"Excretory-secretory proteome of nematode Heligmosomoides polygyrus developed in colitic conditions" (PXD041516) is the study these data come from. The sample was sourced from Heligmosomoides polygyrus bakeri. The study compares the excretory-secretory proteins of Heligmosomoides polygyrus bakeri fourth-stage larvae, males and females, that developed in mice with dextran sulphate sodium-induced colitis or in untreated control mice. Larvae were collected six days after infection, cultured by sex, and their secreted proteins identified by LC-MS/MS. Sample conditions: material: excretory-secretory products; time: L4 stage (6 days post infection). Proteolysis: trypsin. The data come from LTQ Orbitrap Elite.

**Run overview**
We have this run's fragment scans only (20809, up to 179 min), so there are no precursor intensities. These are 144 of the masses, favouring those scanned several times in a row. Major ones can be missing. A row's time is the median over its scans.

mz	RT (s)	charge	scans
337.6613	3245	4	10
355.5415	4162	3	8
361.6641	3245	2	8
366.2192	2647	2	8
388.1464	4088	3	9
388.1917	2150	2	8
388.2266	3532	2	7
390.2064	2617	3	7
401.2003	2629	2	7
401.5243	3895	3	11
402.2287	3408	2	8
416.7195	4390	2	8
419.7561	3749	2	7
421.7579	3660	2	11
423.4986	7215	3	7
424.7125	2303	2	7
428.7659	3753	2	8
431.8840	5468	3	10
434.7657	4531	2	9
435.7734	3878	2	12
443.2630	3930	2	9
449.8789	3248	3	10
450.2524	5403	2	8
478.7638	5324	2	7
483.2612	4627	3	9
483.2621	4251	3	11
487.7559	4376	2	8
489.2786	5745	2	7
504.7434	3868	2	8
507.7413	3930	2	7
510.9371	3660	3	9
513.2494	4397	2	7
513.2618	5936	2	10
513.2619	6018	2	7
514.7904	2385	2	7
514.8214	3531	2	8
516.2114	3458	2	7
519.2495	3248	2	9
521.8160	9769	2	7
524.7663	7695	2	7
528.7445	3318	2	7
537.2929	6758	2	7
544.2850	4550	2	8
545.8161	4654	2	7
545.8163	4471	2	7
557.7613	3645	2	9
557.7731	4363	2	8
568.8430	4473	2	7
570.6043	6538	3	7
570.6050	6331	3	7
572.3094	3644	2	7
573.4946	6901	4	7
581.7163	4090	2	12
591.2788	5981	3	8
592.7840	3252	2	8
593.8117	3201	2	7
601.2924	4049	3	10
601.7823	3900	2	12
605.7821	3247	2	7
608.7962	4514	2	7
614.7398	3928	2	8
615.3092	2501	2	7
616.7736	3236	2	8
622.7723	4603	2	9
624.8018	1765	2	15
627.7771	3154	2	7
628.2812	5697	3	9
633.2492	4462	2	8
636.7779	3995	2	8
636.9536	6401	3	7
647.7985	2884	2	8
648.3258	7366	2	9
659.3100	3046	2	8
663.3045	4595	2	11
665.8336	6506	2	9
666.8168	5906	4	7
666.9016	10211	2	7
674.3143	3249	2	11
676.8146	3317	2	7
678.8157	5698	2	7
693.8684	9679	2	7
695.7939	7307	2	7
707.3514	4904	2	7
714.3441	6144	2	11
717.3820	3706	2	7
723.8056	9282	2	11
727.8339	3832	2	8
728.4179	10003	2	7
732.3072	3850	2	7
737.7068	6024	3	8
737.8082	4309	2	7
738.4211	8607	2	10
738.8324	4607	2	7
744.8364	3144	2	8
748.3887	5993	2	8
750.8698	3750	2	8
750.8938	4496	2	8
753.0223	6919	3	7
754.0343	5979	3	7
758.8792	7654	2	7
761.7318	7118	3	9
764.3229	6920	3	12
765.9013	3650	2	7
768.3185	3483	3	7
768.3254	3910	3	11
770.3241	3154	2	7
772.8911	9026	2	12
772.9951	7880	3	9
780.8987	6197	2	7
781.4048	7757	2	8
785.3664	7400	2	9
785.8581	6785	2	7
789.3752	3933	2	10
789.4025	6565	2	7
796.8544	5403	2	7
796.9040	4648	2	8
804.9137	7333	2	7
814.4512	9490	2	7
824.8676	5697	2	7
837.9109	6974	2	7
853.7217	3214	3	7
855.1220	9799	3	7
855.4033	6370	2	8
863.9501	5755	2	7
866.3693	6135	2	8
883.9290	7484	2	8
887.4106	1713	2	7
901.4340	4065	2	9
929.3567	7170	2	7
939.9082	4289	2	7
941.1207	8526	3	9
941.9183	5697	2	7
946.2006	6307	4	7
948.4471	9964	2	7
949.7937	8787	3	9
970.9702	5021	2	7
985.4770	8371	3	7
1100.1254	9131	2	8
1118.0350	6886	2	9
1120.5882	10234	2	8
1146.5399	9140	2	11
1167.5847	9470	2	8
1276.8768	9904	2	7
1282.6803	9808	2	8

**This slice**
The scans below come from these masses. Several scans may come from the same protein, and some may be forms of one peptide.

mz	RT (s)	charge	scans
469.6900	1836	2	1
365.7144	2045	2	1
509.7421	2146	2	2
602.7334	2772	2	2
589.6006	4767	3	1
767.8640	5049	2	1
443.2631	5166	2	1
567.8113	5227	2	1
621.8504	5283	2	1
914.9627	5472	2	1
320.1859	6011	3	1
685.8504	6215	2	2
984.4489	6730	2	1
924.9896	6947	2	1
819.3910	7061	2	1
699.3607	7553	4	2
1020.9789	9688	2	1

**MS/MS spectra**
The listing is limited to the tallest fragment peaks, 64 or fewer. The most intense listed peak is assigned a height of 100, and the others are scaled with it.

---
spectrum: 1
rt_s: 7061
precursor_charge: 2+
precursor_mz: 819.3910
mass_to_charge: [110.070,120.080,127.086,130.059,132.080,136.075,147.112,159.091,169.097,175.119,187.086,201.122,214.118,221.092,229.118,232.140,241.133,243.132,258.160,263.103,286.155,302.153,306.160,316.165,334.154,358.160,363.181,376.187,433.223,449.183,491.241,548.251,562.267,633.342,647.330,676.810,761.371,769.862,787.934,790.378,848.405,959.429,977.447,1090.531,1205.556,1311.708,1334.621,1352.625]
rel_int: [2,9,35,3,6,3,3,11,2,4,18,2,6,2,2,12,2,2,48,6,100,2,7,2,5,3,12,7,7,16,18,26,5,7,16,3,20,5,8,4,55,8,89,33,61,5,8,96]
Assignment: VWFDIESNGVQMGR
Reliability: 99%
Source protein: Peptidyl-prolyl cis-trans isomerase (HPBE_LOCUS4776, A0A183FEH2)
Assigned peaks: F immonium 120.080, W immonium 159.091, y1 175.119, int. DI-28 201.122, int. DI 229.118, y2 232.140, int. IE 243.132, a2 258.160, int. FD 263.103, b2 286.155, int. WF-28 306.160, int. WF 334.154, int. DIE 358.160, y3 363.181, int. FDI 376.187, b3 433.223, int. WFD 449.183, y4 491.241, b4 548.251, int. WFDI 562.267, y6 647.330, y7 761.371, y13^2 769.862, b6 790.378, y8 848.405, y9-18 959.429, y9 977.447, y10 1090.531, y11 1205.556, y12-18 1334.621, y12 1352.625

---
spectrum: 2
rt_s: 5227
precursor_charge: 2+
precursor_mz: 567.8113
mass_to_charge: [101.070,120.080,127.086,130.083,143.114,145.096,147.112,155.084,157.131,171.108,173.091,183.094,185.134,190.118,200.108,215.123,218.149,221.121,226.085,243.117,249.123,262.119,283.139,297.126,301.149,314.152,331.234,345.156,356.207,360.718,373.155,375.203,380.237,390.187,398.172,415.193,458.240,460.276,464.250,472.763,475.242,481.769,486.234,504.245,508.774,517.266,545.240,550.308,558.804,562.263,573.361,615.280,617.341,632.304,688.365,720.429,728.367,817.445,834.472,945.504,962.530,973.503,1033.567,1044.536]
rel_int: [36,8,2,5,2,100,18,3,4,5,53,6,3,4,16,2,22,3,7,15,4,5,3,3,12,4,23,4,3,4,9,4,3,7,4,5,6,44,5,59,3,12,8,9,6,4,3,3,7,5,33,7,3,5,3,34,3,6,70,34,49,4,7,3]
Assignment: TAQNFIELAK
Reliability: 99%
Source protein: Peptidyl-prolyl cis-trans isomerase (HPBE_LOCUS4776, A0A183FEH2)
Assigned peaks: Q immonium 101.070, F immonium 120.080, a2 145.096, y1 147.112, b2-18 155.084, b2 173.091, y2 218.149, int. NF 262.119, b3-18 283.139, b3 301.149, y3 331.234, y6^2 360.718, int. NFI 375.203, b4 415.193, y4 460.276, y8-18^2 472.763, y8^2 481.769, int. NFIE 504.245, y9-17^2 508.774, b5-17 545.240, precursor-18^2 558.804, b5 562.263, y5 573.361, y6 720.429, y7-17 817.445, y7 834.472, y8-17 945.504, y8 962.530, y9 1033.567

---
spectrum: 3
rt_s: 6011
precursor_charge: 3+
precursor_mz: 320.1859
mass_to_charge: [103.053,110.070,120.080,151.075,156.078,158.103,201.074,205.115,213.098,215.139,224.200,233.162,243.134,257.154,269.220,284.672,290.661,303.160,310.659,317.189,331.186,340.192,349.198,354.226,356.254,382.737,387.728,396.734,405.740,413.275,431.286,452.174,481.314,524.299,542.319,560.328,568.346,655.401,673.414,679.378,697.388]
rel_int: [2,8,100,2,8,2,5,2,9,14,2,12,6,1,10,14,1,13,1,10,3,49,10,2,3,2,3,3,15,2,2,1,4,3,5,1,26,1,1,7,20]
Assignment: unknown

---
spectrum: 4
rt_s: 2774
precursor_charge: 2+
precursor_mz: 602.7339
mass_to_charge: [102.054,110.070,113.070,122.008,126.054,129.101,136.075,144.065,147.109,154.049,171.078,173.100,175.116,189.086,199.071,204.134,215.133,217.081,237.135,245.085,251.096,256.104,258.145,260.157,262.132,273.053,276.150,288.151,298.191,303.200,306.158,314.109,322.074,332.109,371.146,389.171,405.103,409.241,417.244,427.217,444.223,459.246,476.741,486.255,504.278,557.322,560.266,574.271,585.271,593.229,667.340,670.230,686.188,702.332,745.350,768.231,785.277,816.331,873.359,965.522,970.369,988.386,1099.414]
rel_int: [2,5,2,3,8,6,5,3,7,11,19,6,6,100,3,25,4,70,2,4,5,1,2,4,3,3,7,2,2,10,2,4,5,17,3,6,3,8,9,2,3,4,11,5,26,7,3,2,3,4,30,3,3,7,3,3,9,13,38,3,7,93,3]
Assignment: SEDGC(mmts)YSNVGK
Reliability: 99%
Source protein: Zinc metalloproteinase (HPBE_LOCUS25469, A0A183GS00)
Assigned peaks: E immonium 102.054, y1-18 129.101, Y immonium 136.075, a2 189.086, b2-18 199.071, y2 204.134, b2 217.081, y3 303.200, b3 332.109, y4 417.244, y5 504.278, y6 667.340, y7 816.331, y8 873.359, y9-18 970.369, y9 988.386, y10-18 1099.414

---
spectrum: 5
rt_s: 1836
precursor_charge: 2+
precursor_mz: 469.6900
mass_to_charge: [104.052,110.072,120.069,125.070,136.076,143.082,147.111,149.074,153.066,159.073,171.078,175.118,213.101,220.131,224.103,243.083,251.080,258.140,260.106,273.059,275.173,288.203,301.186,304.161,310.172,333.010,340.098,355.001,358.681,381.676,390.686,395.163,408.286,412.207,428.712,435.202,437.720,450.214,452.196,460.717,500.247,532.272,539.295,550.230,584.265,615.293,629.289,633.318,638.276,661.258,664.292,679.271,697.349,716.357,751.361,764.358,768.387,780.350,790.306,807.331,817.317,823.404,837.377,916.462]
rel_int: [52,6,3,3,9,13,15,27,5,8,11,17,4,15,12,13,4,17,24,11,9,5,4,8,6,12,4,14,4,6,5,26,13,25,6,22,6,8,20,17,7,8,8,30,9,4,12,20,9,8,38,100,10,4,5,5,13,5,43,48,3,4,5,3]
Assignment: MQEDMER
Reliability: 99%
Source protein: Moesin/ezrin/radixin homolog 1 (HPBE_LOCUS8514, A0A3P7YWN7)
Assigned peaks: M immonium 104.052, y1 175.118, b2-17 243.083, b2 260.106, y2 304.161, y6-18^2 395.163, y3 435.202, y4 550.230, y5-18 661.258, y5 679.271, y6-17 790.306, y6 807.331

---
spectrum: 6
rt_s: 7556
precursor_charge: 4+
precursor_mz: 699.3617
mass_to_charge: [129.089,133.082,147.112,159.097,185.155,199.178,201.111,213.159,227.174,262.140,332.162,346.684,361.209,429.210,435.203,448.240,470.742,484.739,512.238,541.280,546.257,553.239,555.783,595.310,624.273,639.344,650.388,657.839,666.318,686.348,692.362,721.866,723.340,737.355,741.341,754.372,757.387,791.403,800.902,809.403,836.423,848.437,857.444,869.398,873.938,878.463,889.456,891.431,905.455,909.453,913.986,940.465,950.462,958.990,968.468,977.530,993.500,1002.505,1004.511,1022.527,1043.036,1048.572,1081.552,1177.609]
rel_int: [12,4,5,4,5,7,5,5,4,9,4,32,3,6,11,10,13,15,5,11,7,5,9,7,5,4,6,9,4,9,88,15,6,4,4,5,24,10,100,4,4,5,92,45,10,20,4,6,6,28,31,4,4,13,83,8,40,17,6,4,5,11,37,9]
Assignment: GAGDKPIDDVIISAAGHEAVSVPFSVDK
Reliability: 99%
Source protein: Peptidyl-prolyl cis-trans isomerase (HPBE_LOCUS4776, A0A183FEH2)
Assigned peaks: y1 147.112, int. VI 213.159, int. II 227.174, y2 262.140, int. PFS 332.162, y6^2 346.684, y3 361.209, b5 429.210, b9^2 435.203, y4 448.240, b10^2 484.739, b11^2 541.280, int. PFSVD 546.257, y5 595.310, b7 639.344, y12^2 657.839, y13^2 686.348, y6 692.362, y14^2 721.866, b8 754.372, y15^2 757.387, y16^2 800.902, y17-18^2 848.437, y17^2 857.444, b9 869.398, b18^2 873.938, y8 878.463, y26^3 889.456, b19^2 909.453, y18^2 913.986, b10-18 950.462, b20^2 958.990, b10 968.468, y9 977.530, b21-18^2 993.500, b21^2 1002.505, b22-18^2 1043.036, y10 1048.572, b11 1081.552, y11 1177.609

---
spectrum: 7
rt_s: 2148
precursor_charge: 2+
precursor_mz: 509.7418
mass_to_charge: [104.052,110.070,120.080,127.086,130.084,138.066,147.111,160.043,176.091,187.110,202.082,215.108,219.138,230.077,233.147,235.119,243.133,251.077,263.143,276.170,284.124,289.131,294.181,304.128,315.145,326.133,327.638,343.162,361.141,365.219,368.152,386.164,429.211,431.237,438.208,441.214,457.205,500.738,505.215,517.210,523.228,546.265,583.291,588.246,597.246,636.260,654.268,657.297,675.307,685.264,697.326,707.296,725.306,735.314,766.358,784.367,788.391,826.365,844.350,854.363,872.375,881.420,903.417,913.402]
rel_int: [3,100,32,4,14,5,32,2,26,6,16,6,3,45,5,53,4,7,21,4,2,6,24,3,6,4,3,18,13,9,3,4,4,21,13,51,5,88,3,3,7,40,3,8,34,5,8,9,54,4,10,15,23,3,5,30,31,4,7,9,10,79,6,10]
Assignment: HPSNSMAFK
Reliability: 99%
Source protein: Zinc metalloproteinase (HPBE_LOCUS25469, A0A183GS00)
Assigned peaks: M immonium 104.052, H immonium 110.070, F immonium 120.080, y1 147.111, int. SN 202.082, b2 235.119, y2-18 276.170, y2 294.181, b6^2 327.638, y3 365.219, y8^2 441.214, precursor-18^2 500.738, b5-18 505.215, int. PSNSM 517.210, b5 523.228, y5 583.291, int. PSNSMA 588.246, b6-18 636.260, b6 654.268, b7-18 707.296, b7 725.306, y7-18 766.358, y7 784.367, b8-18 854.363, b8 872.375, y8 881.420

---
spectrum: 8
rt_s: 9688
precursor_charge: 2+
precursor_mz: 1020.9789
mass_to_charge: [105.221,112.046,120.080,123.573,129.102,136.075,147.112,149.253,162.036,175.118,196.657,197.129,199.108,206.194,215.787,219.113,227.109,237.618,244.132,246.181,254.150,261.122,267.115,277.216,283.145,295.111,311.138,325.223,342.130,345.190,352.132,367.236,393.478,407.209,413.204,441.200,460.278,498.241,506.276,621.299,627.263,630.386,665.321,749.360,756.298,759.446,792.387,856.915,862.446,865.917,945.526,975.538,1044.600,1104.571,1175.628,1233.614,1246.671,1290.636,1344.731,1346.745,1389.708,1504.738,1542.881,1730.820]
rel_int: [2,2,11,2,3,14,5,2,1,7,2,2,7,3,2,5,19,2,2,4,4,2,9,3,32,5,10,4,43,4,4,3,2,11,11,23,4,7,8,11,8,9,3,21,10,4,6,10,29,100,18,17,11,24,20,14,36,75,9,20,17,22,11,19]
Assignment: FYPEDVGEEIIQDVTMR
Reliability: 99%
Source protein: Moesin/ezrin/radixin homolog 1 (HPBE_LOCUS8514, A0A3P7YWN7)
Assigned peaks: F immonium 120.080, Y immonium 136.075, y1 175.118, int. YP 261.122, a2 283.145, b2 311.138, int. PED 342.130, y3 407.209, int. PEDV 441.200, y4 506.276, y5 621.299, int. PEDVGE 627.263, y6 749.360, y15-18^2 856.915, y7 862.446, y15^2 865.917, y8 975.538, y9 1104.571, y10 1233.614, y11 1290.636, y12 1389.708, y13 1504.738, y15 1730.820

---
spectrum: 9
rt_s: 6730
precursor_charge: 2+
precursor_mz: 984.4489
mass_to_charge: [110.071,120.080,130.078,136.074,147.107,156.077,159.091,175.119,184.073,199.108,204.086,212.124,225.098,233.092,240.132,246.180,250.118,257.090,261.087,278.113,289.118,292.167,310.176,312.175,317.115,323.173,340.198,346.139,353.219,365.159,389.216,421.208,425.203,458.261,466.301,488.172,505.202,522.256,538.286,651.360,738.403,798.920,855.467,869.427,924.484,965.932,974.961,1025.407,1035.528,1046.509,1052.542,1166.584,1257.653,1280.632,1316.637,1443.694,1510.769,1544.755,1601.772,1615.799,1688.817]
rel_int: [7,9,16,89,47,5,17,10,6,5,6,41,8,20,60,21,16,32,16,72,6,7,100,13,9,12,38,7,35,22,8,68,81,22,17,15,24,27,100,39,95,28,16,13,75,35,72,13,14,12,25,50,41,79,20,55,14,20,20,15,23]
Assignment: YNSGTYNNQWTVLDYK selected as M+2
Reliability: 90%
Source protein: Phospholipase B-like (HPBE_LOCUS17195, A0A3P8EH69)
Assigned peaks: Y immonium 136.074, W immonium 159.091, a2 250.118, b2-17 261.087, b2 278.113, y2-18 292.167, y2 310.176, y3 425.203, b5-18 505.202, y4 538.286, y6 738.403, y7 924.484, b9-17 1025.407, y8-17 1035.528, y8 1052.542, y9 1166.584, y10 1280.632, y11 1443.694, y12 1544.755, y13 1601.772

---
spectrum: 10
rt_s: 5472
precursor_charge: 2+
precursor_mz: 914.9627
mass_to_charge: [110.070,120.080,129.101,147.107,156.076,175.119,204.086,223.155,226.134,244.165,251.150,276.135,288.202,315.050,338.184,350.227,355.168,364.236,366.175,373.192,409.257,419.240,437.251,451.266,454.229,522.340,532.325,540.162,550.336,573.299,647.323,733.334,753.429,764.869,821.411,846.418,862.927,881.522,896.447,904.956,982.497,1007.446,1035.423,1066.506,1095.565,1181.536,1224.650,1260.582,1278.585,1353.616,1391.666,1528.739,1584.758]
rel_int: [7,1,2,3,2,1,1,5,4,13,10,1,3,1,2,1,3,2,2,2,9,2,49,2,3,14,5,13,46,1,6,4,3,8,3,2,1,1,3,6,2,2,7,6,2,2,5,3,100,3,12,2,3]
Assignment: VSIHIPDGYISSGEEPK selected as M+1
Reliability: 99%
Source protein: Transthyretin-like family protein (A0A183GME7)
Assigned peaks: H immonium 110.070, y1-18 129.101, int. IH-28 223.155, y2 244.165, int. IH 251.150, int. SIH 338.184, int. IHI 364.236, a4 409.257, b4-18 419.240, b4 437.251, int. SIHI 451.266, a5 522.340, b5-18 532.325, b5 550.336, y7 733.334, y14^2 764.869, y15^2 821.411, y8 846.418, b9 982.497, y10 1066.506, y11 1181.536, y12-18 1260.582, y12 1278.585, y13 1391.666, y14 1528.739, b15 1584.758

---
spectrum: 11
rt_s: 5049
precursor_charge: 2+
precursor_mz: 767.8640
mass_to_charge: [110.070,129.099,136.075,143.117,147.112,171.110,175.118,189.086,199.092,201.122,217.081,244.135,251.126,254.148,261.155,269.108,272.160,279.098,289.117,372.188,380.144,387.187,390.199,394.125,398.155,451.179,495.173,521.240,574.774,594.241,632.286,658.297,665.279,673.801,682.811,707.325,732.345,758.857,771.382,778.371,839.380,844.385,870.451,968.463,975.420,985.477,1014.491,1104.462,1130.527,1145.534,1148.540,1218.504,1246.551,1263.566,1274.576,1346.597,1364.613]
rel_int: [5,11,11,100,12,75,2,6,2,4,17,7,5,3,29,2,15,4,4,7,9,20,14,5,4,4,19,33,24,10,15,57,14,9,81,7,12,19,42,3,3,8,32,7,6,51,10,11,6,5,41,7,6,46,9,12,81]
Assignment: AVTDYDVLHMENK
Reliability: 99%
Source protein: Moesin/ezrin/radixin homolog 1 (HPBE_LOCUS8514, A0A3P7YWN7)
Assigned peaks: H immonium 110.070, Y immonium 136.075, a2 143.117, y1 147.112, b2 171.110, int. TD-28 189.086, int. VT 201.122, int. TD 217.081, b3-18 254.148, y2 261.155, int. HM 269.108, b3 272.160, int. DY 279.098, y3-18 372.188, int. TDY 380.144, b4 387.187, y3 390.199, int. DYD 394.125, int. TDYD 495.173, y4 521.240, y9^2 574.774, y10^2 632.286, y5 658.297, b6 665.279, y11-18^2 673.801, y11^2 682.811, y12^2 732.345, precursor-18^2 758.857, y6 771.382, y7 870.451, y8 985.477, b9 1014.491, y9-18 1130.527, b10 1145.534, y9 1148.540, y10-17 1246.551, y10 1263.566, b11 1274.576, y11-18 1346.597, y11 1364.613

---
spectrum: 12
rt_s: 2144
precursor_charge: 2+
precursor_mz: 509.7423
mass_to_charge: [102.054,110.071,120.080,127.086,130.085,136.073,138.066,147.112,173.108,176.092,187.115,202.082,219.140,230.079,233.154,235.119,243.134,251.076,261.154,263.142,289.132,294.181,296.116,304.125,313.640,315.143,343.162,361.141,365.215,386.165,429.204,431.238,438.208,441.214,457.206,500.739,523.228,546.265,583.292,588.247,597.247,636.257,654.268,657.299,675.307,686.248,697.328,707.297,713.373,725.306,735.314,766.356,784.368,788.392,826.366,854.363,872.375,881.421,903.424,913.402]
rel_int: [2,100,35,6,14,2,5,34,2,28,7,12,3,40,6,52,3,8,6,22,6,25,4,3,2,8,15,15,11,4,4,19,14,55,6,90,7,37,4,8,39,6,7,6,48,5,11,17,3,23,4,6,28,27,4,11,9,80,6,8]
Same precursor as scan 7 and at about the same time. Recurring here: that scan's b8, y1, y2, y3, y5, y7, y8 and y8^2.
Assignment: HPSNSMAFK
Reliability: 99%
Source protein: Zinc metalloproteinase (HPBE_LOCUS25469, A0A183GS00)
Assigned peaks: H immonium 110.071, F immonium 120.080, y1-17 130.085, y1 147.112, int. SN 202.082, b2 235.119, y2 294.181, y3 365.215, int. PSNS 386.165, y8^2 441.214, precursor-18^2 500.739, b5 523.228, y5 583.292, int. PSNSMA 588.247, b6-18 636.257, b6 654.268, b7-18 707.297, b7 725.306, y7-18 766.356, y7 784.368, b8-18 854.363, b8 872.375, y8 881.421

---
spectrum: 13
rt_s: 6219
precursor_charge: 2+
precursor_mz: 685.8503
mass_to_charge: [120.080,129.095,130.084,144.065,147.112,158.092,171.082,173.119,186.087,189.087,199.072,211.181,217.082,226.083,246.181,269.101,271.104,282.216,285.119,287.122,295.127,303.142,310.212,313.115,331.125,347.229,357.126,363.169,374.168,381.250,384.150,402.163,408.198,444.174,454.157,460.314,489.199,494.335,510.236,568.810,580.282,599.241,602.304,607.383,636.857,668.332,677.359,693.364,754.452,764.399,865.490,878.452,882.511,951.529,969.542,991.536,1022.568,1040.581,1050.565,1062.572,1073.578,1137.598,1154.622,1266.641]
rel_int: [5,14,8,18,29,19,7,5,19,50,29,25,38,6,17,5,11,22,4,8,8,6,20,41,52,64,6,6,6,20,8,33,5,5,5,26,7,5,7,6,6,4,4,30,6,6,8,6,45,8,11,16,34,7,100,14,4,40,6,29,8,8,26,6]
Assignment: DTNASQFFITVK
Reliability: 99%
Source protein: Peptidyl-prolyl cis-trans isomerase (HPBE_LOCUS4776, A0A183FEH2)
Assigned peaks: F immonium 120.080, y1-17 130.084, y1 147.112, int. NA-28 158.092, int. NA 186.087, a2 189.087, b2-18 199.072, b2 217.082, y2 246.181, b3-18 313.115, b3 331.125, y3 347.229, int. SQF 363.169, a4 374.168, b4-18 384.150, b4 402.163, y4 460.314, b5 489.199, int. SQFF 510.236, y10-18^2 568.810, b6-18 599.241, y5 607.383, y6 754.452, y7-17 865.490, y7 882.511, y8-18 951.529, y8 969.542, y9-18 1022.568, y9 1040.581, y10-17 1137.598, y10 1154.622

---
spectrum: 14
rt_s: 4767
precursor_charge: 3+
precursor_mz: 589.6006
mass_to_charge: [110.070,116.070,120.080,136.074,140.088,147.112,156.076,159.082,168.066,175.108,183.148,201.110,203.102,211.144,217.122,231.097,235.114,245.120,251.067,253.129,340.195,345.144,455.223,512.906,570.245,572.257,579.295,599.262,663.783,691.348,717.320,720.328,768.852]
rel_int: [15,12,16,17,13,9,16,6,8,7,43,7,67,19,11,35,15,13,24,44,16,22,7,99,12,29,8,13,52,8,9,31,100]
Assignment: TEPIEVEDHFDTTPH
Reliability: 99%
Source protein: DUF148 domain-containing protein (HPBE_LOCUS13276, A0A183FXJ2)
Assigned peaks: H immonium 110.070, F immonium 120.080, y1 156.076, int. PI-28 183.148, a2 203.102, int. PI 211.144, b2 231.097, y2 253.129, y4 455.223, y13^3 512.906, y10^2 599.262, y11^2 663.783, y6 717.320, y12^2 720.328, y13^2 768.852

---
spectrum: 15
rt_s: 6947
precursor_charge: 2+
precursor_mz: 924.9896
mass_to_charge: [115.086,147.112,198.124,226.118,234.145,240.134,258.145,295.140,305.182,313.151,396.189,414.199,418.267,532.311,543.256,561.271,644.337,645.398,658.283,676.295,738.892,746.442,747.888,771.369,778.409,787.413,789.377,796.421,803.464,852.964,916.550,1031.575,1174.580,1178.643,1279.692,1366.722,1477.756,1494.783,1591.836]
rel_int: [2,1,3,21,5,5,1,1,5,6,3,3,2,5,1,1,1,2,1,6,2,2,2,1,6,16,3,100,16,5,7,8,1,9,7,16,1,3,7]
Assignment: GSIPQSTFDIGTINLASK
Reliability: 99%
Source protein: Transthyretin-like family protein (HPBE_LOCUS13966, A0A183FZ27)
Assigned peaks: y1 147.112, int. PQ-28 198.124, int. PQ 226.118, y2 234.145, b3-18 240.134, b3 258.145, int. PQS-18 295.140, y3 305.182, int. PQS 313.151, int. PQST 414.199, y4 418.267, y5 532.311, int. PQSTF 561.271, y6 645.398, int. PQSTFD 676.295, y14-18^2 738.892, y7 746.442, y14^2 747.888, y15-18^2 787.413, y15^2 796.421, y8 803.464, y16^2 852.964, y9 916.550, y10 1031.575, y11 1178.643, y12 1279.692, y13 1366.722, y14-17 1477.756, y14 1494.783, y15 1591.836

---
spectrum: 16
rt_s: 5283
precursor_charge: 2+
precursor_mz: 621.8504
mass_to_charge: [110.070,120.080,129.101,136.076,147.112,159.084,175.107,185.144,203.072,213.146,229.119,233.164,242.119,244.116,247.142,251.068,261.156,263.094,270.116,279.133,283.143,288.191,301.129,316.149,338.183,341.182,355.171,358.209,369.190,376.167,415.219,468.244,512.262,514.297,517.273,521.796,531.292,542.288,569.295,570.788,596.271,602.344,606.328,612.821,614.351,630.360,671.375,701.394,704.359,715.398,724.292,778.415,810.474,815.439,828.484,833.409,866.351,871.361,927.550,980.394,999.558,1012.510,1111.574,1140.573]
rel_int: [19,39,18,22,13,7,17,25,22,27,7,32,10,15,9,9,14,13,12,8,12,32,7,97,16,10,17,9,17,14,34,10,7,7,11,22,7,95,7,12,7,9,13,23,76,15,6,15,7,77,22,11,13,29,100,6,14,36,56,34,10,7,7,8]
Assignment: SDIVLTPEQLK
Reliability: 99%
Source protein: Zinc metalloproteinase (HPBE_LOCUS25469, A0A183GS00)
Assigned peaks: y1-18 129.101, y1 147.112, b3 316.149, b4 415.219, int. PEQL 468.244, y5 614.351, y6 715.398, y7-18 810.474, y7 828.484, y8 927.550

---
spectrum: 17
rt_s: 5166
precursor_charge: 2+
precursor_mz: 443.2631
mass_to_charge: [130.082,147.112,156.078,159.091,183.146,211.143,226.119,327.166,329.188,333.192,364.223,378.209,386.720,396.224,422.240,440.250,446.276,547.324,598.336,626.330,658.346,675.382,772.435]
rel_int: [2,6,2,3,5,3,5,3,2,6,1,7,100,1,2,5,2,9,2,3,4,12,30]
Assignment: LPQTLWK
Reliability: 99%
Source protein: Zinc metalloproteinase (HPBE_LOCUS25469, A0A183GS00)
Assigned peaks: y1 147.112, W immonium 159.091, a2 183.146, b2 211.143, int. PQ 226.119, int. PQT 327.166, y5-18^2 329.188, y2 333.192, y6-17^2 378.209, y6^2 386.720, b4-18 422.240, b4 440.250, y3 446.276, y4 547.324, int. PQTLW 626.330, y5 675.382, y6 772.435

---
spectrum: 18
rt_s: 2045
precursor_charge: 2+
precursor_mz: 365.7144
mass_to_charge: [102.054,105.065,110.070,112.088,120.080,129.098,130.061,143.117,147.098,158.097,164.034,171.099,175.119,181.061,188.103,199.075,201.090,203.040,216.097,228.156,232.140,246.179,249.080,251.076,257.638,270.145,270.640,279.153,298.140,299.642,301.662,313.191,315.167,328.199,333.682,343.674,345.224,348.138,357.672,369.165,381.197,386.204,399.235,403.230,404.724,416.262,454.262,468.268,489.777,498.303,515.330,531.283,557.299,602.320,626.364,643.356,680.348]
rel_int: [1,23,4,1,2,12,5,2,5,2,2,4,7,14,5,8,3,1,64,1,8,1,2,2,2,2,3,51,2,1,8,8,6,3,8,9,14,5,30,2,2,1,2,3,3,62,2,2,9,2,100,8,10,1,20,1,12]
Assignment: SQVALGR
Reliability: 99%
Source protein: Phospholipase B-like (HPBE_LOCUS17195, A0A3P8EH69)
Assigned peaks: R-17 immonium 112.088, y1 175.119, a2 188.103, b2 216.097, y2 232.140, b3-17 298.140, b3 315.167, y3-17 328.199, y3 345.224, b4 386.204, y4-17 399.235, y4 416.262, y5-17 498.303, y5 515.330, y6-17 626.364

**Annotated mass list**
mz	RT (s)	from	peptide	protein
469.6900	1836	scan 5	MQEDMER	Moesin/ezrin/radixin homolog 1 (A0A3P7YWN7)
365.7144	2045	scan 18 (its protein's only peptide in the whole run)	SQVALGR	Phospholipase B-like (A0A3P8EH69) (rests on one peptide)
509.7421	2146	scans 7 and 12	HPSNSMAFK	Zinc metalloproteinase (A0A183GS00)
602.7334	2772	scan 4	SEDGC(mmts)YSNVGK	Zinc metalloproteinase (A0A183GS00)
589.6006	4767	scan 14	TEPIEVEDHFDTTPH	DUF148 domain-containing protein (A0A183FXJ2)
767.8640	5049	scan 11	AVTDYDVLHMENK	Moesin/ezrin/radixin homolog 1 (A0A3P7YWN7)
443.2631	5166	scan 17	LPQTLWK	Zinc metalloproteinase (A0A183GS00)
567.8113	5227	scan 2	TAQNFIELAK	Peptidyl-prolyl cis-trans isomerase (A0A183FEH2)
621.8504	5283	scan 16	SDIVLTPEQLK	Zinc metalloproteinase (A0A183GS00)
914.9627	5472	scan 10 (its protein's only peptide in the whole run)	VSIHIPDGYISSGEEPK selected as M+1	Transthyretin-like family protein (A0A183GME7) (rests on one peptide)
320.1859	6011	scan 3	unassigned	-
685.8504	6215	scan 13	DTNASQFFITVK	Peptidyl-prolyl cis-trans isomerase (A0A183FEH2)
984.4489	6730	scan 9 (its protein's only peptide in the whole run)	YNSGTYNNQWTVLDYK selected as M+2	Phospholipase B-like (A0A3P8EH69) (rests on one peptide)
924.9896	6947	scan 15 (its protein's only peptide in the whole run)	GSIPQSTFDIGTINLASK	Transthyretin-like family protein (A0A183FZ27) (rests on one peptide)
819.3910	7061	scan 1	VWFDIESNGVQMGR	Peptidyl-prolyl cis-trans isomerase (A0A183FEH2)
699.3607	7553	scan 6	GAGDKPIDDVIISAAGHEAVSVPFSVDK	Peptidyl-prolyl cis-trans isomerase (A0A183FEH2)
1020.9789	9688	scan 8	FYPEDVGEEIIQDVTMR	Moesin/ezrin/radixin homolog 1 (A0A3P7YWN7)

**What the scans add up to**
- Scans 1, 2, 6 and 13: 4 peptides of Peptidyl-prolyl cis-trans isomerase (HPBE_LOCUS4776, A0A183FEH2). These scans cover residues 33-46, 59-68, 133-144 and 175-202 of its 206 residues.
- Scans 4, 7, 12, 16 and 17: 4 peptides of Zinc metalloproteinase (HPBE_LOCUS25469, A0A183GS00). These scans cover residues 119-129, 147-153, 201-211 and 420-428 of its 529 residues.
- Scans 5, 8 and 11: 3 peptides of Moesin/ezrin/radixin homolog 1 (HPBE_LOCUS8514, A0A3P7YWN7). These scans cover residues 82-98, 345-351 and 565-577 of its 605 residues.
- Scans 9 and 18: 2 peptides of Phospholipase B-like (HPBE_LOCUS17195, A0A3P8EH69). These scans cover residues 76-82 and 356-371 of its 466 residues.